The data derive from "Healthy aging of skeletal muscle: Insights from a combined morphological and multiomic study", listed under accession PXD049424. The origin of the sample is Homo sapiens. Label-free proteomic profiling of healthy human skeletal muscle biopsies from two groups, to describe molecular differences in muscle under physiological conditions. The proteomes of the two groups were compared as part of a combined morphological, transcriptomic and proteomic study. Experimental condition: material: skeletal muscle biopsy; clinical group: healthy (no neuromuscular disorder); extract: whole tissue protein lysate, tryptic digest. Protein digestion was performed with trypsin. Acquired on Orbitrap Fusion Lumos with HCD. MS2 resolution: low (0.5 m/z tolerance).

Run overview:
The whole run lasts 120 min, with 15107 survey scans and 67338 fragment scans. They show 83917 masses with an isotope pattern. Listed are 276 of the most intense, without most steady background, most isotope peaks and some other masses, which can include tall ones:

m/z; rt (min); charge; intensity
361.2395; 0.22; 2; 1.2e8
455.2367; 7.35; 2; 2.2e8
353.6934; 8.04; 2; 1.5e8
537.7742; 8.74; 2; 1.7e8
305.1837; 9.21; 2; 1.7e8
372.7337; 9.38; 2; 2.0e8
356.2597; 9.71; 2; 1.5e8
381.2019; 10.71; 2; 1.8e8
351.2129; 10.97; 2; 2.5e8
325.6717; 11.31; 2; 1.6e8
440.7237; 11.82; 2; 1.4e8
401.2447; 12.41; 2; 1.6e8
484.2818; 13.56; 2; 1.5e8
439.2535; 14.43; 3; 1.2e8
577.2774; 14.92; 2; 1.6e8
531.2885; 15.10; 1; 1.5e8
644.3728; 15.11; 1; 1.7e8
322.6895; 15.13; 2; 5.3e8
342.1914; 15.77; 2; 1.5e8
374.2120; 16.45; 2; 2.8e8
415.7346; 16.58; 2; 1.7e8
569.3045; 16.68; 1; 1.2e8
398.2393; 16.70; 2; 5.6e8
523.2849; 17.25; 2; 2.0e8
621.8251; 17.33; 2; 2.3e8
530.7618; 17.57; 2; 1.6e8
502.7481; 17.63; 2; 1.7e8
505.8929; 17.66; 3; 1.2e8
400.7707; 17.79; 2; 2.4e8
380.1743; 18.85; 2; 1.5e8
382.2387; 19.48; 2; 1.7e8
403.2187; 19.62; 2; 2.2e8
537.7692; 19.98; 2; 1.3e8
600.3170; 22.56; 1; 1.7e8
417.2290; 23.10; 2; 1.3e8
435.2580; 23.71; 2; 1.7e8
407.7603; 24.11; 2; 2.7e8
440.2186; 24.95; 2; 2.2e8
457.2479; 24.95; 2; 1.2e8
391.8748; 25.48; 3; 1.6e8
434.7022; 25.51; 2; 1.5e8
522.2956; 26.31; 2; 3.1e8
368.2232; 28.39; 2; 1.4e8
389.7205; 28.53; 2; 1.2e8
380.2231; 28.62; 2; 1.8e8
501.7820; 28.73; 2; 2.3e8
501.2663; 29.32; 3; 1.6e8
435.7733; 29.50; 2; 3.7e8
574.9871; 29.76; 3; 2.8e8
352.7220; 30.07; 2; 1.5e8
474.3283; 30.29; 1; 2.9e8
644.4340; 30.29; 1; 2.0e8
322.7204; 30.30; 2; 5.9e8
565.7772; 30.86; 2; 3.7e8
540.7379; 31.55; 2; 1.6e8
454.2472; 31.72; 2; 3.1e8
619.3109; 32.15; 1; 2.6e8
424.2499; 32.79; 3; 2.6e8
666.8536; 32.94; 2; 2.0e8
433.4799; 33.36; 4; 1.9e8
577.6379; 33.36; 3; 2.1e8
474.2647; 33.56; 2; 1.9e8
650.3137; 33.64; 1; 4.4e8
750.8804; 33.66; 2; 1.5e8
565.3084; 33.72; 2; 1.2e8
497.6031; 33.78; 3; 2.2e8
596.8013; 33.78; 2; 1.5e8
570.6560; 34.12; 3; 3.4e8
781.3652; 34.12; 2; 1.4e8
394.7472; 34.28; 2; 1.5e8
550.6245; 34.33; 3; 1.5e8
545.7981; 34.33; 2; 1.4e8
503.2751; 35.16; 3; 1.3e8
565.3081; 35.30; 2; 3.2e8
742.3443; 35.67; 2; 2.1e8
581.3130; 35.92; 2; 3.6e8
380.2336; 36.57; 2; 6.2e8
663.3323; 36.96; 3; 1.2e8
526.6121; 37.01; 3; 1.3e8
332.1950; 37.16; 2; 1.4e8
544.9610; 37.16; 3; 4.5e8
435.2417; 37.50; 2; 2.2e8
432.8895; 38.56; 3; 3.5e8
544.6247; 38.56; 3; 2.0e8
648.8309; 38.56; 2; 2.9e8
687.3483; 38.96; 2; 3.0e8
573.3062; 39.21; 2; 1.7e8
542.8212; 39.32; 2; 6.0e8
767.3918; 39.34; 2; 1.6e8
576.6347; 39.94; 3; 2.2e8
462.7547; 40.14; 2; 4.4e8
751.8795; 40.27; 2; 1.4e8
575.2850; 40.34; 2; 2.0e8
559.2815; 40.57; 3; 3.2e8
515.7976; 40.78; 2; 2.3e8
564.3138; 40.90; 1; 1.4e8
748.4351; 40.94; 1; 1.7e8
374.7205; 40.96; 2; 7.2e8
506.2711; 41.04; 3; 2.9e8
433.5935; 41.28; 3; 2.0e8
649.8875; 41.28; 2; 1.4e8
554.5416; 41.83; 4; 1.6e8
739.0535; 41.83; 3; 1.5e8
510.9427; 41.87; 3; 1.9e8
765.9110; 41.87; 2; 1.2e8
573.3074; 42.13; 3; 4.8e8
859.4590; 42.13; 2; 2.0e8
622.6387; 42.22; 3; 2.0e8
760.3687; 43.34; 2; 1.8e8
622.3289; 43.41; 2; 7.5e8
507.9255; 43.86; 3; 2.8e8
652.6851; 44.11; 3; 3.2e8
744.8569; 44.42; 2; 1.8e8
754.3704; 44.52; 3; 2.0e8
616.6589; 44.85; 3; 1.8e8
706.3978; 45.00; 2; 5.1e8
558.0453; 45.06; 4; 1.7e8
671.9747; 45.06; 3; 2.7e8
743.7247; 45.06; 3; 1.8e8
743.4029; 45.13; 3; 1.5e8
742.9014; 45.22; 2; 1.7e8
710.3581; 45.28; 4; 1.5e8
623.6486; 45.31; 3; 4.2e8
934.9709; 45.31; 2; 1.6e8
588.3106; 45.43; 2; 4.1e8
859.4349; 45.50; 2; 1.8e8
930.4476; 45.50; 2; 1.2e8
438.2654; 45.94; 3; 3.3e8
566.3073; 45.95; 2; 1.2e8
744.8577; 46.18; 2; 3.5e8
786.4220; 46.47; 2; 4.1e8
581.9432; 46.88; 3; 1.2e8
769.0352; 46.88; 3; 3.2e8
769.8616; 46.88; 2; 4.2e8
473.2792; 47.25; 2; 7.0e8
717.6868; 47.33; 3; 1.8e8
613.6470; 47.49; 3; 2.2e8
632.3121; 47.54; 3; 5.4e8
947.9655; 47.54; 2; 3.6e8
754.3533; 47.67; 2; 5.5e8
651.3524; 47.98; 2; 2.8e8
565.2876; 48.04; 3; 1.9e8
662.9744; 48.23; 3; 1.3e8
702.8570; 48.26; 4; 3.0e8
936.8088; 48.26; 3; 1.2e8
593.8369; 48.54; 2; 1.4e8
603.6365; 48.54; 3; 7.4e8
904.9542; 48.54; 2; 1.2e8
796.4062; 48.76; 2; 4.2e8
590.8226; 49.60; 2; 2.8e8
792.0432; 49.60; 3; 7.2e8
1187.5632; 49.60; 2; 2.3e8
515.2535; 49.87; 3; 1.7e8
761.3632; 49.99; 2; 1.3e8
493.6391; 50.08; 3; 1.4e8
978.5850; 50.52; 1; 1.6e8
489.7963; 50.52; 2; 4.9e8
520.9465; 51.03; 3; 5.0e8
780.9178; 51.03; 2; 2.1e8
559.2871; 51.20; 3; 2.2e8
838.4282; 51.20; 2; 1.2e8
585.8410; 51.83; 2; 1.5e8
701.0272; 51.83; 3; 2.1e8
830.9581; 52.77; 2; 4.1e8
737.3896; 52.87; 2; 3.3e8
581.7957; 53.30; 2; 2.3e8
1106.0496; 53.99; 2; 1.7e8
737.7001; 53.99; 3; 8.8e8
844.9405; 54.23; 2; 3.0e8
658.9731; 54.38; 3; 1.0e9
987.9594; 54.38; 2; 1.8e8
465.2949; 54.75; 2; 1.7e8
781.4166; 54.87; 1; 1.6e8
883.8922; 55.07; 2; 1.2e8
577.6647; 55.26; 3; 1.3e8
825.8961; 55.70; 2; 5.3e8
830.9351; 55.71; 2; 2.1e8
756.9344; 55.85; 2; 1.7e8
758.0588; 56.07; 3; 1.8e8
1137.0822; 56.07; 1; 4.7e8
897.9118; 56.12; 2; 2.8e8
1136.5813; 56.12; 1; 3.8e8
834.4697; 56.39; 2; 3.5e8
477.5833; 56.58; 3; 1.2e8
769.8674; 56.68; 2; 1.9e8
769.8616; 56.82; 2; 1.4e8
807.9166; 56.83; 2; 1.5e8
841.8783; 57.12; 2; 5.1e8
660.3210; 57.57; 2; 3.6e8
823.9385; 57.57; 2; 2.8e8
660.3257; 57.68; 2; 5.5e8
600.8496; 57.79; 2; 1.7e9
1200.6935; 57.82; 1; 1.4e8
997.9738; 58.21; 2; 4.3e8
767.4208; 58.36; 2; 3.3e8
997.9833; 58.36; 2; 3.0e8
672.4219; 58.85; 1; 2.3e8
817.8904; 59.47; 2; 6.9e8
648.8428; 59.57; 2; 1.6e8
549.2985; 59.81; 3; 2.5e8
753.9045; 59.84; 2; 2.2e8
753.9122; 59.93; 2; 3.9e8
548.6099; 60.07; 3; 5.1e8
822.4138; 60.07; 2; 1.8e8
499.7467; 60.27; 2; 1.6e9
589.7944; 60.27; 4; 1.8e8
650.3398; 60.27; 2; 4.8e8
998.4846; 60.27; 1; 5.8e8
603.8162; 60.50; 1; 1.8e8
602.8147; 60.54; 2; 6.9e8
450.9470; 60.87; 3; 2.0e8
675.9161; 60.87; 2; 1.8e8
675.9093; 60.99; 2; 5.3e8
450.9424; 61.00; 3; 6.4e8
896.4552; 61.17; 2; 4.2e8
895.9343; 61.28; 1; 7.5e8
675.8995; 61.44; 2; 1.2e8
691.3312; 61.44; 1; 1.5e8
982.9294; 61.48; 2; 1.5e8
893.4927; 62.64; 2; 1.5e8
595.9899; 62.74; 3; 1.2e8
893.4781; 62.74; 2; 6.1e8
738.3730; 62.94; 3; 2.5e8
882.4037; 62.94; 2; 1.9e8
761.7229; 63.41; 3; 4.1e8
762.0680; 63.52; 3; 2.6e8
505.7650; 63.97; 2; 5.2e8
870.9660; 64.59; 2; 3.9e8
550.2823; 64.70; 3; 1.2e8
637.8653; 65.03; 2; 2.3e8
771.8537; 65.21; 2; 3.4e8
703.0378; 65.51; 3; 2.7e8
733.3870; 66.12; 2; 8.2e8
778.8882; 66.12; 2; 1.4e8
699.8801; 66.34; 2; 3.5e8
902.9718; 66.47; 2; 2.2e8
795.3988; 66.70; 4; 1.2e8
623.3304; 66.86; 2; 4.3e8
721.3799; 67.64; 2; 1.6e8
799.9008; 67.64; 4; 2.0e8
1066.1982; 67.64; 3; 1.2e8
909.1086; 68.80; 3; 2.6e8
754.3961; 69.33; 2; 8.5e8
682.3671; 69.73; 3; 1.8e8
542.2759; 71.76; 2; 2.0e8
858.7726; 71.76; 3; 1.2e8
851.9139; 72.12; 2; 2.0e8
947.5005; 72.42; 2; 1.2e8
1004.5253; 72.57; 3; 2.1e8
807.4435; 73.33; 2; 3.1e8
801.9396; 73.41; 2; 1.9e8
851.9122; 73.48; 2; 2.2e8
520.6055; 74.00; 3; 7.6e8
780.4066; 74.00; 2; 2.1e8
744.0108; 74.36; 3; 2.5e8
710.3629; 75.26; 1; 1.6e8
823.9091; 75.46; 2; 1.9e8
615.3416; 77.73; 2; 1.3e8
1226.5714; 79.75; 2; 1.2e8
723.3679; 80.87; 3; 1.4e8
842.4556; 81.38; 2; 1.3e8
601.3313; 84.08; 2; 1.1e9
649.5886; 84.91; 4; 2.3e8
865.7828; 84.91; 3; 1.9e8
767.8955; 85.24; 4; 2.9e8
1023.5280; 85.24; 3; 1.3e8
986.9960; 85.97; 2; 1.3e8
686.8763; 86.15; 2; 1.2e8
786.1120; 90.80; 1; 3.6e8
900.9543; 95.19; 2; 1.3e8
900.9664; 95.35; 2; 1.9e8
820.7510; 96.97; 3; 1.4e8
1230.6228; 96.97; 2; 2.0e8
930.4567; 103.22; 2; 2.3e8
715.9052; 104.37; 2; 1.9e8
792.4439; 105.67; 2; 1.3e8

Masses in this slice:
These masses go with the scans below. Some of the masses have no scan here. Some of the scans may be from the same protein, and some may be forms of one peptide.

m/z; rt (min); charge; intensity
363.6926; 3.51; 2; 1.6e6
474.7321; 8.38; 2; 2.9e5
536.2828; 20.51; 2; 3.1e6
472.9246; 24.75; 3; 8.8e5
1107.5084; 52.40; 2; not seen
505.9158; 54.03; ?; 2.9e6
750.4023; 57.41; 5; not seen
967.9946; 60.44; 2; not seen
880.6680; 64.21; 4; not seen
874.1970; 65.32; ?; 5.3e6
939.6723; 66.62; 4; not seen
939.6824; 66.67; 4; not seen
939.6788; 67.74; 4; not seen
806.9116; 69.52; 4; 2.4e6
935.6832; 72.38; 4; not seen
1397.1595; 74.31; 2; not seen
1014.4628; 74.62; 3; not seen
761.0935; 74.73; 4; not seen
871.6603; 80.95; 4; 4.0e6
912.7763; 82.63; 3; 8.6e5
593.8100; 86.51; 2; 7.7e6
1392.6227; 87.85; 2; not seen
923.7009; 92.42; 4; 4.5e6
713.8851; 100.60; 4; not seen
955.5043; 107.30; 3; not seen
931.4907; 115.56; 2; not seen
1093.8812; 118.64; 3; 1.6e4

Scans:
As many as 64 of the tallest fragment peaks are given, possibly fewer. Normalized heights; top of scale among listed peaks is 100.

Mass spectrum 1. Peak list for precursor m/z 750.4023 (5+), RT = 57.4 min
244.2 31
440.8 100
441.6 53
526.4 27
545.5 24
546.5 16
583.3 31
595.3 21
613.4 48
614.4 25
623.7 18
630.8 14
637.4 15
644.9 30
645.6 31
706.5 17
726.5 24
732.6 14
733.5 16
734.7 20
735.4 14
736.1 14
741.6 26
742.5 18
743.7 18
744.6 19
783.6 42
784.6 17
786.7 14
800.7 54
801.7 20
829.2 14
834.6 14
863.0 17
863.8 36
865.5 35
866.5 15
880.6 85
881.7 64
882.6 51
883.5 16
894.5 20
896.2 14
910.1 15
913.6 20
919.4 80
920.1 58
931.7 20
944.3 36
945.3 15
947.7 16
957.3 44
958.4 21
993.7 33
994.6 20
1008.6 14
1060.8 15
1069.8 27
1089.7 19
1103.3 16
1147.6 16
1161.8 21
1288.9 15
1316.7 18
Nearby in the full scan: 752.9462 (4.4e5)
Proposed sequence: RPEAEPGQKPVVPTLYVTEAEAHSPALPGLSGPQPK (prob. 0.99)
Assignments: 244.2 is y2, 440.8 is y9++, 526.4 is y5, 583.3 is b5, 613.4 is y6, 614.4 is y6 iso1, 644.9 is b12++, 726.5 is y7, 783.6 is y8, 784.6 is y8 iso1, 800.7 is b15++, 829.2 is y17++, 865.5 is b8, 866.5 is b8 iso1, 880.6 is y9, 919.4 is y27+++ or b26+++, 931.7 is b17++, 944.3 is y19++, 957.3 is b27+++, 993.7 is y10, 994.6 is y10 iso1, 1008.6 is b29+++, 1161.8 is y12, 1288.9 is b12

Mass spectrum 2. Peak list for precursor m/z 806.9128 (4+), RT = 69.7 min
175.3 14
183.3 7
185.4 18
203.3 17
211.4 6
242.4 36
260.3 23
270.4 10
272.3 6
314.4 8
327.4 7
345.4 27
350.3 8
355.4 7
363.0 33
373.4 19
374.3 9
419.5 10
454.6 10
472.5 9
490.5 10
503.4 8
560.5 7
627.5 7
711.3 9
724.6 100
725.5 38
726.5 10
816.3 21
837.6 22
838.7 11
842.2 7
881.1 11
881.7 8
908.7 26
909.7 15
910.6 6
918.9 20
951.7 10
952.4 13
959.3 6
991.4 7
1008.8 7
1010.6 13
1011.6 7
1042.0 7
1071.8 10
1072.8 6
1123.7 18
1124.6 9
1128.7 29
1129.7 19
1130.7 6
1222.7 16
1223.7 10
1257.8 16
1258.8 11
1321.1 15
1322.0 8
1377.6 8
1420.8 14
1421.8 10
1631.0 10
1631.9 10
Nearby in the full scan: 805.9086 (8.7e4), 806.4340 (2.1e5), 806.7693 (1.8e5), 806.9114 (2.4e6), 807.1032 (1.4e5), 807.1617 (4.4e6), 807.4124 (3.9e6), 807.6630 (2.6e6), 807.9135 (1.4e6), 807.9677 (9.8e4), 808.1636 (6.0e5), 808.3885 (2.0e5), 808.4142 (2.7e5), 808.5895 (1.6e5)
Proposed sequence: TTGIVLDS[+27.9949]GDGVTHNVPIYEGYALPHAIMR (prob. 0.50); alternatively TTGIVLDSGDGVT[+27.9949]HNVPIYEGYALPHAIMR (prob. 0.30)
Assignments (best match): 175.3 is y1, 203.3 is b2, 242.4 is b3-H2O, 260.3 is b3, 314.4 is y5++, 345.4 is a4, 355.4 is b4-H2O, 363.0 is y6++, 373.4 is b4, 419.5 is y3, 472.5 is b5, 490.5 is y4, 627.5 is y5, 711.3 is y12++, 724.6 is y6, 725.5 is y6 iso1, 816.3 is y14++, 837.6 is y7, 838.7 is y7 iso1, 881.1 is y24+++, 908.7 is y8, 909.7 is y8 iso1, 918.9 is y25+++, 951.7 is y26+++, 991.4 is y17++, 1071.8 is y9, 1072.8 is y9 iso1, 1128.7 is y10, 1129.7 is y10 iso1, 1257.8 is y11, 1258.8 is y11 iso1, 1321.1 is y24++, 1377.6 is y25++, 1420.8 is y12, 1421.8 is y12 iso1, 1631.0 is y14, 1631.9 is y14 iso1

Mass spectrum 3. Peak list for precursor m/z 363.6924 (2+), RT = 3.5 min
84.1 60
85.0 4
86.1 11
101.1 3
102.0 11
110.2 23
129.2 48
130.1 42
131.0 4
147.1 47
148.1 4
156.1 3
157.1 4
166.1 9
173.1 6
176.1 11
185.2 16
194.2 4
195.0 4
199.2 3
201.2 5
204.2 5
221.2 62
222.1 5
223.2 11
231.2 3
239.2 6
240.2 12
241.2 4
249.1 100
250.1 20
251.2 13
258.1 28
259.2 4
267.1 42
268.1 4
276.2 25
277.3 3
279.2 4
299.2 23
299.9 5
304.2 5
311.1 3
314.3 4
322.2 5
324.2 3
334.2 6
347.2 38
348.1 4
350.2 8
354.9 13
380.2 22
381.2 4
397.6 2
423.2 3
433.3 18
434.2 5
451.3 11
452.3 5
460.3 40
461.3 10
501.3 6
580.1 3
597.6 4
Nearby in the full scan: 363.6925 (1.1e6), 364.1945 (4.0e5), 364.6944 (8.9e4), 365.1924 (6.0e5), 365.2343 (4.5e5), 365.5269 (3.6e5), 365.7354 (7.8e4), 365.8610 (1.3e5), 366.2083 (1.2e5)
Proposed sequence: EHIAASV (prob. 0.85)
Assignments: 86.1 is imm(L/I), 102.0 is a1, 110.2 is imm(H), 239.2 is a2, 249.1 is b2-H2O, 258.1 is y3-H2O, 267.1 is b2, 276.2 is y3, 299.2 is y6++, 347.2 is y4, 354.9 is parent-H2O++, 380.2 is b3, 381.2 is b3 iso1, 423.2 is a4, 433.3 is b4-H2O, 434.2 is b4-H2O iso1, 451.3 is b4, 452.3 is b4 iso1, 460.3 is y5, 461.3 is y5 iso1

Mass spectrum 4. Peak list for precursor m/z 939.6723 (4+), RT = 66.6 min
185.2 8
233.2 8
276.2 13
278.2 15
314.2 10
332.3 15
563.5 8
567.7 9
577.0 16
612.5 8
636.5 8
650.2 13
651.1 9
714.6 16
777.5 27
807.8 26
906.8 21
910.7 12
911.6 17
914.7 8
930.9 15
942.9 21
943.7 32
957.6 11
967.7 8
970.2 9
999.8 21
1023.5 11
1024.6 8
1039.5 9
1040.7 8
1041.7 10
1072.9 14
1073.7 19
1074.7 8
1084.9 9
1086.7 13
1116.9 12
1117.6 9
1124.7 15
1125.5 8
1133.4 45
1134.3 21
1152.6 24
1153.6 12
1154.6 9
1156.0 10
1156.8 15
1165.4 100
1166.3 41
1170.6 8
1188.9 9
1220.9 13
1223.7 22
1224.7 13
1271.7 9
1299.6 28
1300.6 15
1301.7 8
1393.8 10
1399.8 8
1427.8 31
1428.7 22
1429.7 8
Proposed sequence: no confident match

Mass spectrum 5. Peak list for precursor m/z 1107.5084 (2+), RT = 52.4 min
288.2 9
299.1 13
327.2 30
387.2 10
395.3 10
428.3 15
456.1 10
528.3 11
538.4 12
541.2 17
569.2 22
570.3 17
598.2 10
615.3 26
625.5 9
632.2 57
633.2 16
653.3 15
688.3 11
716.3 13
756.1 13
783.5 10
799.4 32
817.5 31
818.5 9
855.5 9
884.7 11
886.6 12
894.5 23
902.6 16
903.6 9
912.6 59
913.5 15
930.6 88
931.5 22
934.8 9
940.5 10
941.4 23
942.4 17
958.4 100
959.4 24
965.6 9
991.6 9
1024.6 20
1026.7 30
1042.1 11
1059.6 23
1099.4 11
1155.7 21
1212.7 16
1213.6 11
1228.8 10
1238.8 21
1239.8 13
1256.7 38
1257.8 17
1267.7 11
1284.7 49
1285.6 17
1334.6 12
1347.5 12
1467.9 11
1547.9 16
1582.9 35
Proposed sequence: SSSGHLFTLPGATPGGDPNSNNS (prob. 0.90)
Assignments: 428.3 is a5, 456.1 is b5, 541.2 is a6, 569.2 is b6, 615.3 is y6-NH3, 632.2 is y6, 633.2 is y6 iso1, 688.3 is a7, 716.3 is b7, 799.4 is b8-H2O, 817.5 is b8, 818.5 is b8 iso1, 902.6 is a9, 912.6 is b9-H2O, 913.5 is b9-H2O iso1, 930.6 is b9, 931.5 is b9 iso1, 940.5 is y10-H2O, 941.4 is y10-NH3 or b20++, 958.4 is y10, 959.4 is y10 iso1, 1059.6 is y11, 1155.7 is b12, 1238.8 is b13-H2O, 1239.8 is b13-H2O iso1, 1256.7 is b13, 1257.8 is b13 iso1, 1267.7 is y14-NH3, 1284.7 is y14, 1285.6 is y14 iso1, 1467.9 is b16, 1582.9 is b17

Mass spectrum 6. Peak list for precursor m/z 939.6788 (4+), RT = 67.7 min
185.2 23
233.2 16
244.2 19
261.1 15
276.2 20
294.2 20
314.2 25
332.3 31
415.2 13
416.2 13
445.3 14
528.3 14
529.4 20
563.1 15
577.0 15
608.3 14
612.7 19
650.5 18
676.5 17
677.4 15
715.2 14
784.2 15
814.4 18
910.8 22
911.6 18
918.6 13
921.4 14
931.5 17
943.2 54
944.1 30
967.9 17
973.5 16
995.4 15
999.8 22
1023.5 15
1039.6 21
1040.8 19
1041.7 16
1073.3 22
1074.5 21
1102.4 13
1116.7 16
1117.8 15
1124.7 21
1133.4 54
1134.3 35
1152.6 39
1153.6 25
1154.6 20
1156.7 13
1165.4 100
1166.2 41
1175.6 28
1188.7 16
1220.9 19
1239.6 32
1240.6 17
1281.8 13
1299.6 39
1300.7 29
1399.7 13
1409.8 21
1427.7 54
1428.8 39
Proposed sequence: FRC[+305.0682]PETLFQPSFIGMESAGIHETTYNSIM[+15.9949]K (prob. 0.80)
Assignments: 276.2 is y2-H2O or a2, 294.2 is y2, 577.0 is b7++, 608.3 is y5, 650.5 is b8++, 921.4 is b5-NH3, 943.2 is y17++, 973.5 is y8, 999.8 is y18++, 1039.6 is b6, 1073.3 is y19++, 1102.4 is y9, 1116.7 is y20++, 1152.6 is b7, 1153.6 is b7 iso1, 1165.4 is y21++, 1239.6 is y10, 1240.6 is y10 iso1, 1299.6 is b8, 1300.7 is b8 iso1, 1399.7 is a9, 1409.8 is y12, 1427.7 is b9, 1428.8 is b9 iso1

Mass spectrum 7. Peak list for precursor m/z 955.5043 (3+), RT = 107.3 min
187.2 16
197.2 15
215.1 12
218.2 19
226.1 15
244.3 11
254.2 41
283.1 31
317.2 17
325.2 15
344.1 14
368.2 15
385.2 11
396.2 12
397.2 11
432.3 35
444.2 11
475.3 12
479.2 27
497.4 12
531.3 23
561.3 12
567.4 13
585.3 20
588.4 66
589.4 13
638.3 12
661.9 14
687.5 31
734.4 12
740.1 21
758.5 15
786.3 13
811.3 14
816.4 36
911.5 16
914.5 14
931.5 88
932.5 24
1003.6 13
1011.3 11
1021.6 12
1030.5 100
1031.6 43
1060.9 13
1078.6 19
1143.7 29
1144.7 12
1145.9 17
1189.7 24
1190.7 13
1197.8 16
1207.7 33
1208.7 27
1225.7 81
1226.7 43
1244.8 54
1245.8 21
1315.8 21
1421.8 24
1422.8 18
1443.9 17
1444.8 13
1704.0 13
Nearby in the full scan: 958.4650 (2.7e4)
Proposed sequence: [+27.9949]-KLDSLTTSFGFPVGAATLVDEVGVDVAK (prob. 0.85)
Assignments: 218.2 is y2, 317.2 is y3, 368.2 is b3-NH3, 385.2 is b3, 432.3 is y4, 531.3 is y5, 567.4 is b5-H2O, 585.3 is b5, 588.4 is y6, 589.4 is y6 iso1, 661.9 is b12++, 687.5 is y7, 740.1 is b14++, 816.4 is y8, 914.5 is y9-NH3, 931.5 is y9, 932.5 is y9 iso1, 1003.6 is b9-H2O, 1021.6 is b9, 1030.5 is y10, 1031.6 is y10 iso1, 1078.6 is b10, 1143.7 is y11, 1144.7 is y11 iso1, 1207.7 is b11-H2O, 1208.7 is b11-H2O iso1, 1225.7 is b11, 1226.7 is b11 iso1, 1244.8 is y12, 1245.8 is y12 iso1, 1315.8 is y13, 1421.8 is b13, 1422.8 is b13 iso1, 1443.9 is y15, 1444.8 is y15 iso1

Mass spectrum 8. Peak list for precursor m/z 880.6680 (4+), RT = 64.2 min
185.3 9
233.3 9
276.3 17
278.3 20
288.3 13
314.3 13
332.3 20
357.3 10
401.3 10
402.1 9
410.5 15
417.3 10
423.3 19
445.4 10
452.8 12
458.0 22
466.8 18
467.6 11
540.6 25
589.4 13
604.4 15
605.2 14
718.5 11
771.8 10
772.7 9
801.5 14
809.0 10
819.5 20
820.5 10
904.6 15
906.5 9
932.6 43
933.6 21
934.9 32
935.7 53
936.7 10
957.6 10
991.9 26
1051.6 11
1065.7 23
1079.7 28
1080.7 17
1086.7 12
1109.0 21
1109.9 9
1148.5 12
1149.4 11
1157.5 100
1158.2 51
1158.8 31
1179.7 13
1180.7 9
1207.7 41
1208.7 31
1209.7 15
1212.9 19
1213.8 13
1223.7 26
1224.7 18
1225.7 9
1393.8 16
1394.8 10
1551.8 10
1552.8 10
Proposed sequence: [+27.9949]-FRC[+57.0215]PETLFQPSFIGMESAGIHETTYNSIMK (prob. 0.80)
Assignments: 278.3 is y2, 314.3 is b2-H2O, 332.3 is b2, 410.5 is b6++, 466.8 is b7++, 540.6 is b8++, 589.4 is b4, 604.4 is b9++, 718.5 is b5, 771.8 is y21+++, 801.5 is b6-H2O, 819.5 is b6, 820.5 is b6 iso1, 904.6 is a7, 906.5 is y16++, 932.6 is b7, 933.6 is b7 iso1, 934.9 is y17++ or y25+++, 957.6 is y8, 991.9 is y18++, 1051.6 is a8, 1079.7 is b8, 1080.7 is b8 iso1, 1086.7 is y9, 1109.0 is y20++, 1157.5 is y21++, 1179.7 is a9, 1207.7 is b9, 1208.7 is b9 iso1, 1223.7 is y10, 1224.7 is y10 iso1, 1393.8 is y12, 1394.8 is y12 iso1, 1551.8 is y14, 1552.8 is y14 iso1

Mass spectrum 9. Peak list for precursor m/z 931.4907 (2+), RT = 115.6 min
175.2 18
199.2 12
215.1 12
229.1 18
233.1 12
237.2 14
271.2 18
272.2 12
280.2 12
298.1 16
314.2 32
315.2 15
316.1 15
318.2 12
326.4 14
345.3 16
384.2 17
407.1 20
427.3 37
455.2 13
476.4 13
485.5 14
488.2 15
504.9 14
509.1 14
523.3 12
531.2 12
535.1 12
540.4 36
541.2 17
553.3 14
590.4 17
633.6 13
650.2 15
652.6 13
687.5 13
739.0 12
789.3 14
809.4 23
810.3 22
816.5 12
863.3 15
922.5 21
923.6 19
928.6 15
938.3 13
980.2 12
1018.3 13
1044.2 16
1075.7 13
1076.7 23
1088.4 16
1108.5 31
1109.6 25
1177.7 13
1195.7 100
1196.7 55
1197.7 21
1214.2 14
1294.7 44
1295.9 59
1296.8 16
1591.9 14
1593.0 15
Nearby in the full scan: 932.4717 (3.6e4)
Proposed sequence: GVNPSLVSWLTTMMGLR (prob. 0.99)
Assignments: 175.2 is y1, 271.2 is b3, 345.3 is y3, 427.3 is a5, 455.2 is b5, 476.4 is y4, 540.4 is a6, 590.4 is y5-NH3, 809.4 is y7, 1108.5 is y9, 1109.6 is y9 iso1, 1177.7 is y10-H2O, 1195.7 is y10, 1196.7 is y10 iso1, 1294.7 is y11, 1591.9 is y14, 1593.0 is y14 iso1

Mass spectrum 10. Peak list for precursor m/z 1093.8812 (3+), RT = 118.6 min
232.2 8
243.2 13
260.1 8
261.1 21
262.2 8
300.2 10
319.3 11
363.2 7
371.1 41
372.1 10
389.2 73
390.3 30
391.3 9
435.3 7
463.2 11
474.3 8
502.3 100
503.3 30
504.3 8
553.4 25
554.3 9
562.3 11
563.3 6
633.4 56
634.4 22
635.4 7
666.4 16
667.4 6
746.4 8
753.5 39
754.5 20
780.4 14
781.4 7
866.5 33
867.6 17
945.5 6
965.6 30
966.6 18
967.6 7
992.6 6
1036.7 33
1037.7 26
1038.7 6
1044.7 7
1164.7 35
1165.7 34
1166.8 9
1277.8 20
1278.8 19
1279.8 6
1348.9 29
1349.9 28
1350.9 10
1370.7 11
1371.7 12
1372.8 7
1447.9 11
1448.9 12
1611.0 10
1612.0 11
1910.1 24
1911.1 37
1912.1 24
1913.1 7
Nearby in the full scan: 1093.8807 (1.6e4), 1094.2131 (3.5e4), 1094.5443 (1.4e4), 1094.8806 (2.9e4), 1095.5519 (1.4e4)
Proposed sequence: [+27.9949]-MTQIMFETFNVPAMYVAIQAVLSLYASGR (prob. 0.90)
Assignments: 232.2 is y2, 243.2 is b2-H2O, 261.1 is b2, 319.3 is y3, 371.1 is b3-H2O, 372.1 is b3-H2O iso1, 389.2 is b3, 390.3 is y4, 391.3 is y4 iso1, 474.3 is a4, 502.3 is b4, 503.3 is b4 iso1, 553.4 is y5, 554.3 is y5 iso1, 633.4 is b5, 634.4 is b5 iso1, 666.4 is y6, 667.4 is y6 iso1, 753.5 is y7, 754.5 is y7 iso1, 780.4 is b6, 781.4 is b6 iso1, 866.5 is y8, 867.6 is y8 iso1, 965.6 is y9, 992.6 is b8-H2O, 1036.7 is y10, 1037.7 is y10 iso1, 1164.7 is y11, 1277.8 is y12, 1278.8 is y12 iso1, 1348.9 is y13, 1349.9 is y13 iso1, 1370.7 is b11, 1371.7 is b11 iso1, 1447.9 is y14, 1448.9 is y14 iso1, 1611.0 is y15, 1612.0 is y15 iso1, 1910.1 is y18

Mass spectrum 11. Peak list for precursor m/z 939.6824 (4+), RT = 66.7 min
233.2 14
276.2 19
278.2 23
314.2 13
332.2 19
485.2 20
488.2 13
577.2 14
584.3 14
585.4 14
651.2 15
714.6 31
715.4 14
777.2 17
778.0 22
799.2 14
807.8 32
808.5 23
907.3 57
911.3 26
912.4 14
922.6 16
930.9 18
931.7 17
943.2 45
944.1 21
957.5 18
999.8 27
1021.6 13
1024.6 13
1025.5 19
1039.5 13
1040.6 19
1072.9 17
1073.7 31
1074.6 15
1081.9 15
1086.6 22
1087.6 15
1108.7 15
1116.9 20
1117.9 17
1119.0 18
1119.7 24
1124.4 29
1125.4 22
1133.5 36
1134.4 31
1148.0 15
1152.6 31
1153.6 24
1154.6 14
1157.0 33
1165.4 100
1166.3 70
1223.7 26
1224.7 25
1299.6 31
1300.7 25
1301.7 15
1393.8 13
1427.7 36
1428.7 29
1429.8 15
Proposed sequence: FRC[+305.0682]PETLFQPSFIGM[+15.9949]ESAGIHETTYNSIMK (prob. 0.35)
Assignments: 276.2 is a2, 278.2 is y2, 714.6 is b9++, 943.2 is y17++, 957.5 is y8, 999.8 is y18++, 1021.6 is b6-H2O, 1039.5 is b6, 1086.6 is y9, 1087.6 is y9 iso1, 1116.9 is y20++, 1152.6 is b7, 1153.6 is b7 iso1, 1165.4 is y21++, 1223.7 is y10, 1224.7 is y10 iso1, 1299.6 is b8, 1300.7 is b8 iso1, 1393.8 is y12, 1427.7 is b9, 1428.7 is b9 iso1

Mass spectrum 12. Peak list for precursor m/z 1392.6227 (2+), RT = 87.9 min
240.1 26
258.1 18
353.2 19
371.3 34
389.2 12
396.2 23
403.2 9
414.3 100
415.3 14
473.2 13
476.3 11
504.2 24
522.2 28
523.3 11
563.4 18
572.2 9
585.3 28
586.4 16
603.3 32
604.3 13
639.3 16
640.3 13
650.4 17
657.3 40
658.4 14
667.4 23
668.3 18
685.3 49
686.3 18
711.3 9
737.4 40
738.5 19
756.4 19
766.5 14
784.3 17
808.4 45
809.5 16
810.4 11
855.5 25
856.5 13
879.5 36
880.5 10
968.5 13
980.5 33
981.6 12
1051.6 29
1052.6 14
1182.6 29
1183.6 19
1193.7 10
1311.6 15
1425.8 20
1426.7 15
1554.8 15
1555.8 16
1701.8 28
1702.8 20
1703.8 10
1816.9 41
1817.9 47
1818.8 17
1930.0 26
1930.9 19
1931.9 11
Proposed sequence: EKLC[+47.9847]YVALDFENEMATAASSSSLEK (prob. 0.85)
Assignments: 240.1 is b2-H2O, 258.1 is b2, 353.2 is b3-H2O, 371.3 is b3, 389.2 is y3, 476.3 is y4, 504.2 is b4-H2O, 522.2 is b4, 523.3 is b4 iso1, 563.4 is y5, 650.4 is y6, 657.3 is a5, 667.4 is b5-H2O, 685.3 is b5, 686.3 is b5 iso1, 737.4 is y7, 738.5 is y7 iso1, 756.4 is a6, 766.5 is b6-H2O, 784.3 is b6, 808.4 is y8, 809.5 is y8 iso1, 855.5 is b7, 856.5 is b7 iso1, 879.5 is y9, 880.5 is y9 iso1, 968.5 is b8, 980.5 is y10, 981.6 is y10 iso1, 1051.6 is y11, 1052.6 is y11 iso1, 1182.6 is y12, 1183.6 is y12 iso1, 1311.6 is y13, 1425.8 is y14, 1426.7 is y14 iso1, 1554.8 is y15, 1555.8 is y15 iso1, 1701.8 is y16, 1702.8 is y16 iso1, 1816.9 is y17, 1817.9 is y17 iso1, 1930.0 is y18, 1930.9 is y18 iso1

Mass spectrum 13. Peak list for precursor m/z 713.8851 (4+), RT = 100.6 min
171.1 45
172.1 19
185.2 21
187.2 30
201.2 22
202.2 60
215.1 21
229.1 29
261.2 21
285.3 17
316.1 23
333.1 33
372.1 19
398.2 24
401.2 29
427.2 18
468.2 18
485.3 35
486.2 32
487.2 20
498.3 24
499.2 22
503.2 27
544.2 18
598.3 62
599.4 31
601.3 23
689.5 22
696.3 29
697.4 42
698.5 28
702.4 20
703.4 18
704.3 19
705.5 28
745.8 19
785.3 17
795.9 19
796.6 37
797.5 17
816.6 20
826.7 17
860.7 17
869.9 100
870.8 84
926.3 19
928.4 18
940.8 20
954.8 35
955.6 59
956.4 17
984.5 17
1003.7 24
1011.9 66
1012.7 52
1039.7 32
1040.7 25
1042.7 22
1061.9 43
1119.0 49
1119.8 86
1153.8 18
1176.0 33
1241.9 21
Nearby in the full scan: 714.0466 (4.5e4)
Proposed sequence: GISNMLDVNGLFTLSHITQ[+0.9840]LVLSHNK (prob. 0.85); alternatively GISNMLDVNGLFTLSHITQLVLSHNK as its M+1 isotope (prob. 0.05)
Assignments (best match): 171.1 is b2, 261.2 is y2, 372.1 is b4, 398.2 is y3, 468.2 is y4-NH3, 485.3 is y4, 503.2 is b5, 598.3 is y5, 599.4 is y5 iso1, 689.5 is y12++, 697.4 is y6, 745.8 is y13++, 796.6 is y14++, 869.9 is y15++, 954.8 is y17++, 984.5 is b10-NH3, 1011.9 is y18++, 1061.9 is y19++, 1119.0 is y20++, 1153.8 is y10, 1176.0 is y21++

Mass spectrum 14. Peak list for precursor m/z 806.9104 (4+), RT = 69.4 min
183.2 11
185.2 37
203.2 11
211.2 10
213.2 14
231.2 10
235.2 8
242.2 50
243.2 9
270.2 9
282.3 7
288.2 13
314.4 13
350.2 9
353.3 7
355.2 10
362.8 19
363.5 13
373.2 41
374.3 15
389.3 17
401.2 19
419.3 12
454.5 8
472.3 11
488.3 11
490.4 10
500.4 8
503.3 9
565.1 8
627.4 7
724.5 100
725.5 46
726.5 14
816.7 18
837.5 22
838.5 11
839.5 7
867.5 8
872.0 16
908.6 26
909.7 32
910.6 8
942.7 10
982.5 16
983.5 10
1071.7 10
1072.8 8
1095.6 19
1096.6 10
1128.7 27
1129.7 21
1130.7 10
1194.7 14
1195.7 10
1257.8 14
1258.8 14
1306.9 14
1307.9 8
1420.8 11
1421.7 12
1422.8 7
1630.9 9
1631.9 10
Proposed sequence: [+27.9949]-TTGIVLDSGDGVTHNVPIYEGYALPHAIMR (prob. 0.60)
Assignments: 203.2 is a2, 213.2 is b2-H2O, 231.2 is b2, 270.2 is b3-H2O, 288.2 is b3, 314.4 is y5++, 362.8 is y6++, 373.2 is a4, 401.2 is b4, 419.3 is y3, 472.3 is y4-H2O or a5, 490.4 is y4, 500.4 is b5, 565.1 is y10++, 627.4 is y5, 724.5 is y6, 725.5 is y6 iso1, 837.5 is y7, 838.5 is y7 iso1, 908.6 is y8, 1071.7 is y9, 1072.8 is y9 iso1, 1128.7 is y10, 1129.7 is y10 iso1, 1194.7 is b23++, 1257.8 is y11, 1258.8 is y11 iso1, 1306.9 is y24++, 1420.8 is y12, 1421.7 is y12 iso1, 1630.9 is y14, 1631.9 is y14 iso1

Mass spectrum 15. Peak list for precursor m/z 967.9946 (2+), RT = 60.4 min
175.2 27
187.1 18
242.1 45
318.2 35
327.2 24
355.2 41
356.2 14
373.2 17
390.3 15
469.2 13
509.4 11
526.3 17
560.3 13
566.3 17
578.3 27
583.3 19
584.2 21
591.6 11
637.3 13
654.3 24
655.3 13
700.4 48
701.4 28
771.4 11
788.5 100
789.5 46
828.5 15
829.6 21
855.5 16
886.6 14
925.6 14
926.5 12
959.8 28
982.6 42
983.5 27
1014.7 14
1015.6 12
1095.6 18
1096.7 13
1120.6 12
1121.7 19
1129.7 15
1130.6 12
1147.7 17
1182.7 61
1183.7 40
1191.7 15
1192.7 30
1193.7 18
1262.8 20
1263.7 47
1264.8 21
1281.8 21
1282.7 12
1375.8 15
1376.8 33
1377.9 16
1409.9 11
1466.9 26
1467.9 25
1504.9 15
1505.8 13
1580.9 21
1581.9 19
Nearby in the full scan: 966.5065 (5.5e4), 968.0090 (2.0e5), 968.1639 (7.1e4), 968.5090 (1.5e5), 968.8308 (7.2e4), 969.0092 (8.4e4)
Proposed sequence: [+27.9949]-VNINGGAVSLGHPIGMSGAR (prob. 0.75)
Assignments: 175.2 is y1, 242.1 is b2, 327.2 is a3, 355.2 is b3, 356.2 is b3 iso1, 373.2 is y4-NH3, 390.3 is y4, 469.2 is b4, 526.3 is b5, 560.3 is y6-H2O, 566.3 is b6-NH3, 578.3 is y6, 583.3 is b6, 637.3 is b7-NH3, 654.3 is b7, 655.3 is b7 iso1, 771.4 is y8-NH3, 788.5 is y8, 789.5 is y8 iso1, 925.6 is y9, 982.6 is y10, 983.5 is y10 iso1, 1095.6 is y11, 1096.7 is y11 iso1, 1129.7 is b12-H2O, 1147.7 is b12, 1182.7 is y12, 1183.7 is y12 iso1, 1281.8 is y13, 1282.7 is y13 iso1, 1409.9 is y15, 1466.9 is y16, 1467.9 is y16 iso1, 1580.9 is y17, 1581.9 is y17 iso1

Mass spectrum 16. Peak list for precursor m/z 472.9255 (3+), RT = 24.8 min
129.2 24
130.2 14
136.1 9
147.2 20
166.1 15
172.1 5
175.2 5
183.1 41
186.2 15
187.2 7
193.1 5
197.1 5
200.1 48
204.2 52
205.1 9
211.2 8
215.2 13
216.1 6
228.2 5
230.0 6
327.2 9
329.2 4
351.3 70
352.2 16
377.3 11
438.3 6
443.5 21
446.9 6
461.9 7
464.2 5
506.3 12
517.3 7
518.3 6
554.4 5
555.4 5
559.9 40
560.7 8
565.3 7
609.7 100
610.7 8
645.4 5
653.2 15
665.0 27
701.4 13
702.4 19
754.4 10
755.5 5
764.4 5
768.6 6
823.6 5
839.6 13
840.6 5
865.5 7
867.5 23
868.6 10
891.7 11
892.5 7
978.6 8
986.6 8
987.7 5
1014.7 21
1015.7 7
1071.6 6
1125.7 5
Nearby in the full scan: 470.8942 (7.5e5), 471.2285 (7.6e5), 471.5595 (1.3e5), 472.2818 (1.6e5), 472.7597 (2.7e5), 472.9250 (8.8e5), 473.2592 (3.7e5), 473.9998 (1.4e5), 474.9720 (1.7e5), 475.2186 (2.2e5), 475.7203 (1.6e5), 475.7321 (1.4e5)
Proposed sequence: AQVARPGGDTIFGK (prob. 0.99)
Assignments: 129.2 is y1-H2O, 147.2 is y1, 172.1 is a2, 183.1 is b2-NH3, 186.2 is y2-H2O, 200.1 is b2, 204.2 is y2, 351.3 is y3, 464.2 is y4, 559.9 is y11++, 565.3 is y5, 609.7 is y12++, 891.7 is y9, 892.5 is y9 iso1

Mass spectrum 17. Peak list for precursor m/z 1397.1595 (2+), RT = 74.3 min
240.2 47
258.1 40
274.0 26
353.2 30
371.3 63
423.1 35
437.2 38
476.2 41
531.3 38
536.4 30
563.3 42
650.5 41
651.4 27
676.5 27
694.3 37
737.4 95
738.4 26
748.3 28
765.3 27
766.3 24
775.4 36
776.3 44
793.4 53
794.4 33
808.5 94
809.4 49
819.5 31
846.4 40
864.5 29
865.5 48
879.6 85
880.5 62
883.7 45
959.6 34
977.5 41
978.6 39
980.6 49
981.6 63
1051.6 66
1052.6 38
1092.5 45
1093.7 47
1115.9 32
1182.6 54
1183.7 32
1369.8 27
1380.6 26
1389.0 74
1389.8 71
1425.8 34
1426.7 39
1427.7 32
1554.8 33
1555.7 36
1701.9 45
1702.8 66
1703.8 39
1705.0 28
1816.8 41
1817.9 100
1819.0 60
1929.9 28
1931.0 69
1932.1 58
Relative to scan 12, the neutral mass is about 9.07 Da heavier. Recurring here: scan 12's y10, y11, y12, y14, y15, y16, y17 and y18. Shifted by that mass: scan 12's b4 to 531.3, b5 to 694.3, b6 to 793.4, b7 to 864.5, b8 to 977.5.
Proposed sequence: EKLC[+57.0215]YVALDFENEMATAASSSSLEK (prob. 0.99)
Assignments: 240.2 is b2-H2O, 258.1 is b2, 371.3 is b3, 476.2 is y4, 531.3 is b4, 563.3 is y5, 650.5 is y6, 676.5 is b5-H2O, 694.3 is b5, 737.4 is y7, 738.4 is y7 iso1, 775.4 is b6-H2O, 793.4 is b6, 794.4 is b6 iso1, 808.5 is y8, 809.4 is y8 iso1, 864.5 is b7, 879.6 is y9, 959.6 is b8-H2O, 977.5 is b8, 980.6 is y10, 1051.6 is y11, 1052.6 is y11 iso1, 1092.5 is b9, 1182.6 is y12, 1183.7 is y12 iso1, 1425.8 is y14, 1554.8 is y15, 1555.7 is y15 iso1, 1701.9 is y16, 1816.8 is y17, 1929.9 is y18

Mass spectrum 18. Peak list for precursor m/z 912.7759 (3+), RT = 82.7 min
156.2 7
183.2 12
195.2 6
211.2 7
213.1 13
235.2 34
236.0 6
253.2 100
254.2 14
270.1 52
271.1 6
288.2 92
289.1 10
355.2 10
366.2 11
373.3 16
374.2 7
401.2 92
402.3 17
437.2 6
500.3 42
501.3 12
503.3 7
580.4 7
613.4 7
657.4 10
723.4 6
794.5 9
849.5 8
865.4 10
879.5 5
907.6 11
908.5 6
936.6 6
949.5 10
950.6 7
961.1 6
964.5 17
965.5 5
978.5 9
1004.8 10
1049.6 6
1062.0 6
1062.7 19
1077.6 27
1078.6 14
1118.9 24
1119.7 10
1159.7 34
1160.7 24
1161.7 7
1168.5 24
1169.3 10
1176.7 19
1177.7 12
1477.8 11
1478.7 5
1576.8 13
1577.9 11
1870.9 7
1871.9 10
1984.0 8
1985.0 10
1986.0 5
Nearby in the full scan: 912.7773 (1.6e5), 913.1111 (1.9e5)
Proposed sequence: EAPALVAAGGAPEDDEEDDGRGRGLLR (prob. 0.35)
Assignments: 183.2 is b2-H2O, 270.1 is a3, 288.2 is y2, 401.2 is y3, 402.3 is y3 iso1, 500.3 is y9++, 503.3 is b12++, 723.4 is b8, 1062.0 is b22++, 1118.9 is y22-H2O++, 1159.7 is b24-H2O++, 1168.5 is b24++

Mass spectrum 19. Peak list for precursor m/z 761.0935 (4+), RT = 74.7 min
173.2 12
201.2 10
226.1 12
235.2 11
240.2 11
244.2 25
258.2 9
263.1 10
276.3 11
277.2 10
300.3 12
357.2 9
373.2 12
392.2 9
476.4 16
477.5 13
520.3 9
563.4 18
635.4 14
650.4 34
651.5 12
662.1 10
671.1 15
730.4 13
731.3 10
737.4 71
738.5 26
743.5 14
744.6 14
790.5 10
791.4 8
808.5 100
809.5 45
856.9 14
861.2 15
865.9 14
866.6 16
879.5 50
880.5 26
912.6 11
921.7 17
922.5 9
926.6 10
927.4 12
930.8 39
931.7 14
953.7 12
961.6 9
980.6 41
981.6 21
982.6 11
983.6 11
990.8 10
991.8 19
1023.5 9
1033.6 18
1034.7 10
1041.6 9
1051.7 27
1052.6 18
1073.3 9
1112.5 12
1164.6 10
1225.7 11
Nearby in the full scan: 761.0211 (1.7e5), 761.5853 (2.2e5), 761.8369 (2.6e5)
Against scan 17, the neutral mass is about 248.04 Da heavier. The peaks in common include scan 17's y4, y5, y6, y7, y8, y9, y10 and y11. Moved by the same mass: scan 17's b6 to 1041.6, b7 to 1112.5, b8 to 1225.7.
Proposed sequence: EKLC[+305.0682]YVALDFENEMATAASSSSLEK (prob. 0.85)
Assignments: 240.2 is b2-H2O, 258.2 is b2, 276.3 is y2, 476.4 is y4, 563.4 is y5, 650.4 is y6, 651.5 is y6 iso1, 671.1 is b9++, 737.4 is y7, 738.5 is y7 iso1, 790.5 is y8-H2O, 808.5 is y8, 809.5 is y8 iso1, 865.9 is b12++, 879.5 is y9, 880.5 is y9 iso1, 930.8 is b13++, 980.6 is y10, 981.6 is y10 iso1, 1023.5 is b6-H2O, 1033.6 is y11-H2O, 1034.7 is y11-H2O iso1, 1041.6 is b6, 1051.7 is y11, 1052.6 is y11 iso1, 1112.5 is b7, 1225.7 is b8

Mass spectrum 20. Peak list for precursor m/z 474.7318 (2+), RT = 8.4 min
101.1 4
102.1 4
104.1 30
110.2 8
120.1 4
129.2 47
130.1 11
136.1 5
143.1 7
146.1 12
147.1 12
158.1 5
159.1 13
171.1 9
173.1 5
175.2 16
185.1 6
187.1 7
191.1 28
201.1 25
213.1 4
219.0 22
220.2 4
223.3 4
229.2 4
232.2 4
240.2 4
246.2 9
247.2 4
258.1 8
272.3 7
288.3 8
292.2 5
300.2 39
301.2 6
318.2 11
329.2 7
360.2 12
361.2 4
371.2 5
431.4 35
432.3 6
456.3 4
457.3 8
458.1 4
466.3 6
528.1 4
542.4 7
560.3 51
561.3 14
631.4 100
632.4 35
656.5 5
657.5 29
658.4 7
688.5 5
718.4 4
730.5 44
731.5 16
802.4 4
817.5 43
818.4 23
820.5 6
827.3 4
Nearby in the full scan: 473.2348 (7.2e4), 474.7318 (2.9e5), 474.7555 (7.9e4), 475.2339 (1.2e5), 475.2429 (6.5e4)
Proposed sequence: MSVAEAQGR (prob. 0.99)
Assignments: 158.1 is y1-NH3, 175.2 is y1, 191.1 is a2, 201.1 is b2-H2O, 219.0 is b2, 232.2 is y2, 300.2 is b3-H2O, 318.2 is b3, 360.2 is y3, 361.2 is y3 iso1, 371.2 is b4-H2O, 431.4 is y4, 432.3 is y4 iso1, 542.4 is y5-H2O, 560.3 is y5, 561.3 is y5 iso1, 631.4 is y6, 632.4 is y6 iso1, 730.5 is y7, 731.5 is y7 iso1, 817.5 is y8, 818.4 is y8 iso1

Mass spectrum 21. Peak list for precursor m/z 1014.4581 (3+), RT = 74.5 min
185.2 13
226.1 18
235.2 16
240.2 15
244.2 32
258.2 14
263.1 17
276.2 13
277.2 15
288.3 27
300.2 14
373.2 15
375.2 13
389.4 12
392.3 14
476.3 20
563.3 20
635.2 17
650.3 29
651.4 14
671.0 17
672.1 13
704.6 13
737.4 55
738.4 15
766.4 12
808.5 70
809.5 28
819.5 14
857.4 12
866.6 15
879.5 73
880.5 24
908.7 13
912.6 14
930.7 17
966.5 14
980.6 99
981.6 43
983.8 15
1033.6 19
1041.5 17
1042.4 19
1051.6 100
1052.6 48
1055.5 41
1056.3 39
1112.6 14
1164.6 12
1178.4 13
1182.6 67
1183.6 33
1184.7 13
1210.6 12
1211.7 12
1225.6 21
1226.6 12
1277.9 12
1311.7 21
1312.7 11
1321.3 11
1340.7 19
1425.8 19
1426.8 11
Same neutral mass as scan 19, in a different charge state and at about the same time. Shared peaks include that scan's y4, y5, y6, y7, y8, y9, y10 and y11.
Proposed sequence: EKLC[+305.0682]YVALDFENEMATAASSSSLEK (prob. 0.85)
Assignments: 240.2 is b2-H2O, 258.2 is b2, 276.2 is y2, 389.4 is y3, 476.3 is y4, 563.3 is y5, 650.3 is y6, 651.4 is y6 iso1, 671.0 is b9++, 737.4 is y7, 738.4 is y7 iso1, 808.5 is y8, 809.5 is y8 iso1, 879.5 is y9, 880.5 is y9 iso1, 930.7 is b13++, 980.6 is y10, 981.6 is y10 iso1, 1033.6 is y11-H2O, 1041.5 is b6, 1051.6 is y11, 1052.6 is y11 iso1, 1112.6 is b7, 1164.6 is y12-H2O, 1182.6 is y12, 1183.6 is y12 iso1, 1225.6 is b8, 1226.6 is b8 iso1, 1311.7 is y13, 1312.7 is y13 iso1, 1340.7 is b9, 1425.8 is y14, 1426.8 is y14 iso1

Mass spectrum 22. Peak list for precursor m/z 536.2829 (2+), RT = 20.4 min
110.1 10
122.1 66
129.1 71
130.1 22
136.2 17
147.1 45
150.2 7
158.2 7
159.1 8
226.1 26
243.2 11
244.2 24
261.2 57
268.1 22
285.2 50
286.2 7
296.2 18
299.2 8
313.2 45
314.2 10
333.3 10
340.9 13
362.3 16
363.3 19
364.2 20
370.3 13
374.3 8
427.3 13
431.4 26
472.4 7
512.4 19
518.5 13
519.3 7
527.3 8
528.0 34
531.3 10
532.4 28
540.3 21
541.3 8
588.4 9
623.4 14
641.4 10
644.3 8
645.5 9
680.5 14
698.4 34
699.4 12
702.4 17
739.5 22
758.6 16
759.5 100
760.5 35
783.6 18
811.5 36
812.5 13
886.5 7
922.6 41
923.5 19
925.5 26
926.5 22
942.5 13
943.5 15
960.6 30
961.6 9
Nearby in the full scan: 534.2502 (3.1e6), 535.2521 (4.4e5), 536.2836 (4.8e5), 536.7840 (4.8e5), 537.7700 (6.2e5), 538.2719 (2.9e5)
Proposed sequence: KC[+57.0215]AAD[-18.0106]LGLNK (prob. 0.90)
Assignments: 129.1 is y1-H2O, 147.1 is y1, 243.2 is y2-H2O, 244.2 is y2-NH3, 261.2 is y2 or a2, 374.3 is y3, 431.4 is y4, 472.4 is y9++, 527.3 is parent-H2O++, 623.4 is b6-H2O or y6-H2O, 641.4 is y6 or b6, 680.5 is b7-H2O, 698.4 is b7, 699.4 is b7 iso1, 783.6 is y8, 811.5 is b8, 812.5 is b8 iso1, 925.5 is b9, 943.5 is y9

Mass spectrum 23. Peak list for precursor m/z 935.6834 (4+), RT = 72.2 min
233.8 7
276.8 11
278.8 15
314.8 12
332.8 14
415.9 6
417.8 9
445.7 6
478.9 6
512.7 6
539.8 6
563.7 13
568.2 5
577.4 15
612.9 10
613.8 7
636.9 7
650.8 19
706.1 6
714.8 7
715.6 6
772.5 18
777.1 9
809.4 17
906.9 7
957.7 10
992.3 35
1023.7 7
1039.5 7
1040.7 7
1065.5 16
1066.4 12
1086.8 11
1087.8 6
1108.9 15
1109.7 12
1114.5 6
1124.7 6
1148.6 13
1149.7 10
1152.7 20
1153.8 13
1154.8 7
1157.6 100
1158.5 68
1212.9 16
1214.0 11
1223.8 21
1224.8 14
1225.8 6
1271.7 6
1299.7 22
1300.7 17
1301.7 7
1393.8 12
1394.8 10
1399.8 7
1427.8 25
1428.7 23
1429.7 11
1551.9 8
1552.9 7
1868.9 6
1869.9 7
Proposed sequence: FRC[+305.0682]PETLFQPSFIGMESAGIHETTYNSIMK (prob. 0.85)
Assignments: 714.8 is b9++, 809.4 is b4, 957.7 is y8, 1039.5 is b6, 1065.5 is y19++, 1086.8 is y9, 1087.8 is y9 iso1, 1108.9 is y20++, 1152.7 is b7, 1153.8 is b7 iso1, 1223.8 is y10, 1224.8 is y10 iso1, 1271.7 is a8, 1299.7 is b8, 1300.7 is b8 iso1, 1393.8 is y12, 1394.8 is y12 iso1, 1399.8 is a9, 1427.8 is b9, 1428.7 is b9 iso1, 1551.9 is y14, 1552.9 is y14 iso1, 1868.9 is y17, 1869.9 is y17 iso1

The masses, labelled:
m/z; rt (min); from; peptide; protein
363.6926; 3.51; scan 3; EHIAASV; BAG6
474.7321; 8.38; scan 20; MSVAEAQGR; PRR33
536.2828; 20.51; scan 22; KC[+57.0215]AAD[-18.0106]LGLNK; HINT1
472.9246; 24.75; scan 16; AQVARPGGDTIFGK; HINT1
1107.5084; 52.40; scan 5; SSSGHLFTLPGATPGGDPNSNNS; OBSCN
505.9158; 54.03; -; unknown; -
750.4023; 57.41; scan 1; RPEAEPGQKPVVPTLYVTEAEAHSPALPGLSGPQPK; OBSCN
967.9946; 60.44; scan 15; [+27.9949]-VNINGGAVSLGHPIGMSGAR (uncertain); ACAT1, if the peptide is right
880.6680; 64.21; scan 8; [+27.9949]-FRC[+57.0215]PETLFQPSFIGMESAGIHETTYNSIMK (uncertain); ACTA1 (or a close relative), if the peptide is right
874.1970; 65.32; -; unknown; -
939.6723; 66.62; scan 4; unknown; -
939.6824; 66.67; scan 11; FRC[+305.0682]PETLFQPSFIGM[+15.9949]ESAGIHETTYNSIMK (only a guess); ACTA1 (or a close relative), if the peptide is right
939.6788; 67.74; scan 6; FRC[+305.0682]PETLFQPSFIGMESAGIHETTYNSIM[+15.9949]K (uncertain); ACTA1 (or a close relative), if the peptide is right
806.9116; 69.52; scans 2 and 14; [+27.9949]-TTGIVLDSGDGVTHNVPIYEGYALPHAIMR (uncertain); ACTA1 (or a close relative), if the peptide is right
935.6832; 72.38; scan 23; FRC[+305.0682]PETLFQPSFIGMESAGIHETTYNSIMK; ACTA1 (or a close relative)
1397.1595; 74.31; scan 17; EKLC[+57.0215]YVALDFENEMATAASSSSLEK; ACTA1 (or a close relative)
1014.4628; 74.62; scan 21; EKLC[+305.0682]YVALDFENEMATAASSSSLEK; ACTA1 (or a close relative)
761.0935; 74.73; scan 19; EKLC[+305.0682]YVALDFENEMATAASSSSLEK; ACTA1 (or a close relative)
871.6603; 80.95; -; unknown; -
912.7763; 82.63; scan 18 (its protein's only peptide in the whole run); EAPALVAAGGAPEDDEEDDGRGRGLLR (only a guess); DENND6A, if the peptide is right (rests on one peptide)
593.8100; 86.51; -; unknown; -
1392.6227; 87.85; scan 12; EKLC[+47.9847]YVALDFENEMATAASSSSLEK; ACTA1 (or a close relative)
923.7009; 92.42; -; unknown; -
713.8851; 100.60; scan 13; GISNMLDVNGLFTLSHITQ[+0.9840]LVLSHNK; RSU1
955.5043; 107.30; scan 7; [+27.9949]-KLDSLTTSFGFPVGAATLVDEVGVDVAK; HADHA
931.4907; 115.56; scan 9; GVNPSLVSWLTTMMGLR; BAG6
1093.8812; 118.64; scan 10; [+27.9949]-MTQIMFETFNVPAMYVAIQAVLSLYASGR; ACTA1 (or a close relative)

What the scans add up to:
- Scans 1 and 5: 2 peptides of Isoform 3 of Obscurin (OBSCN, Q5VST9-3). These scans cover residues 6289-6324 and 6353-6375 of its 6620 residues.
- Scans 3 and 9: 2 peptides of Large proline-rich protein BAG6 (BAG6, P46379). These scans cover residues 44-50 and 905-921 of its 1132 residues.
- Scans 10, 12, 17, 19, 21 and 23: 3 peptides of Actin, alpha skeletal muscle (ACTA1, P68133). These scans cover residues 121-149, 216-240 and 257-286 of its 377 residues. Each could also come from a close relative. Scans 2, 6, 8, 11 and 14 may belong here too.
- Scans 16 and 22: 2 peptides of Adenosine 5'-monophosphoramidase HINT1 (HINT1, P49773). These scans cover residues 8-21 and 83-92 of its 126 residues.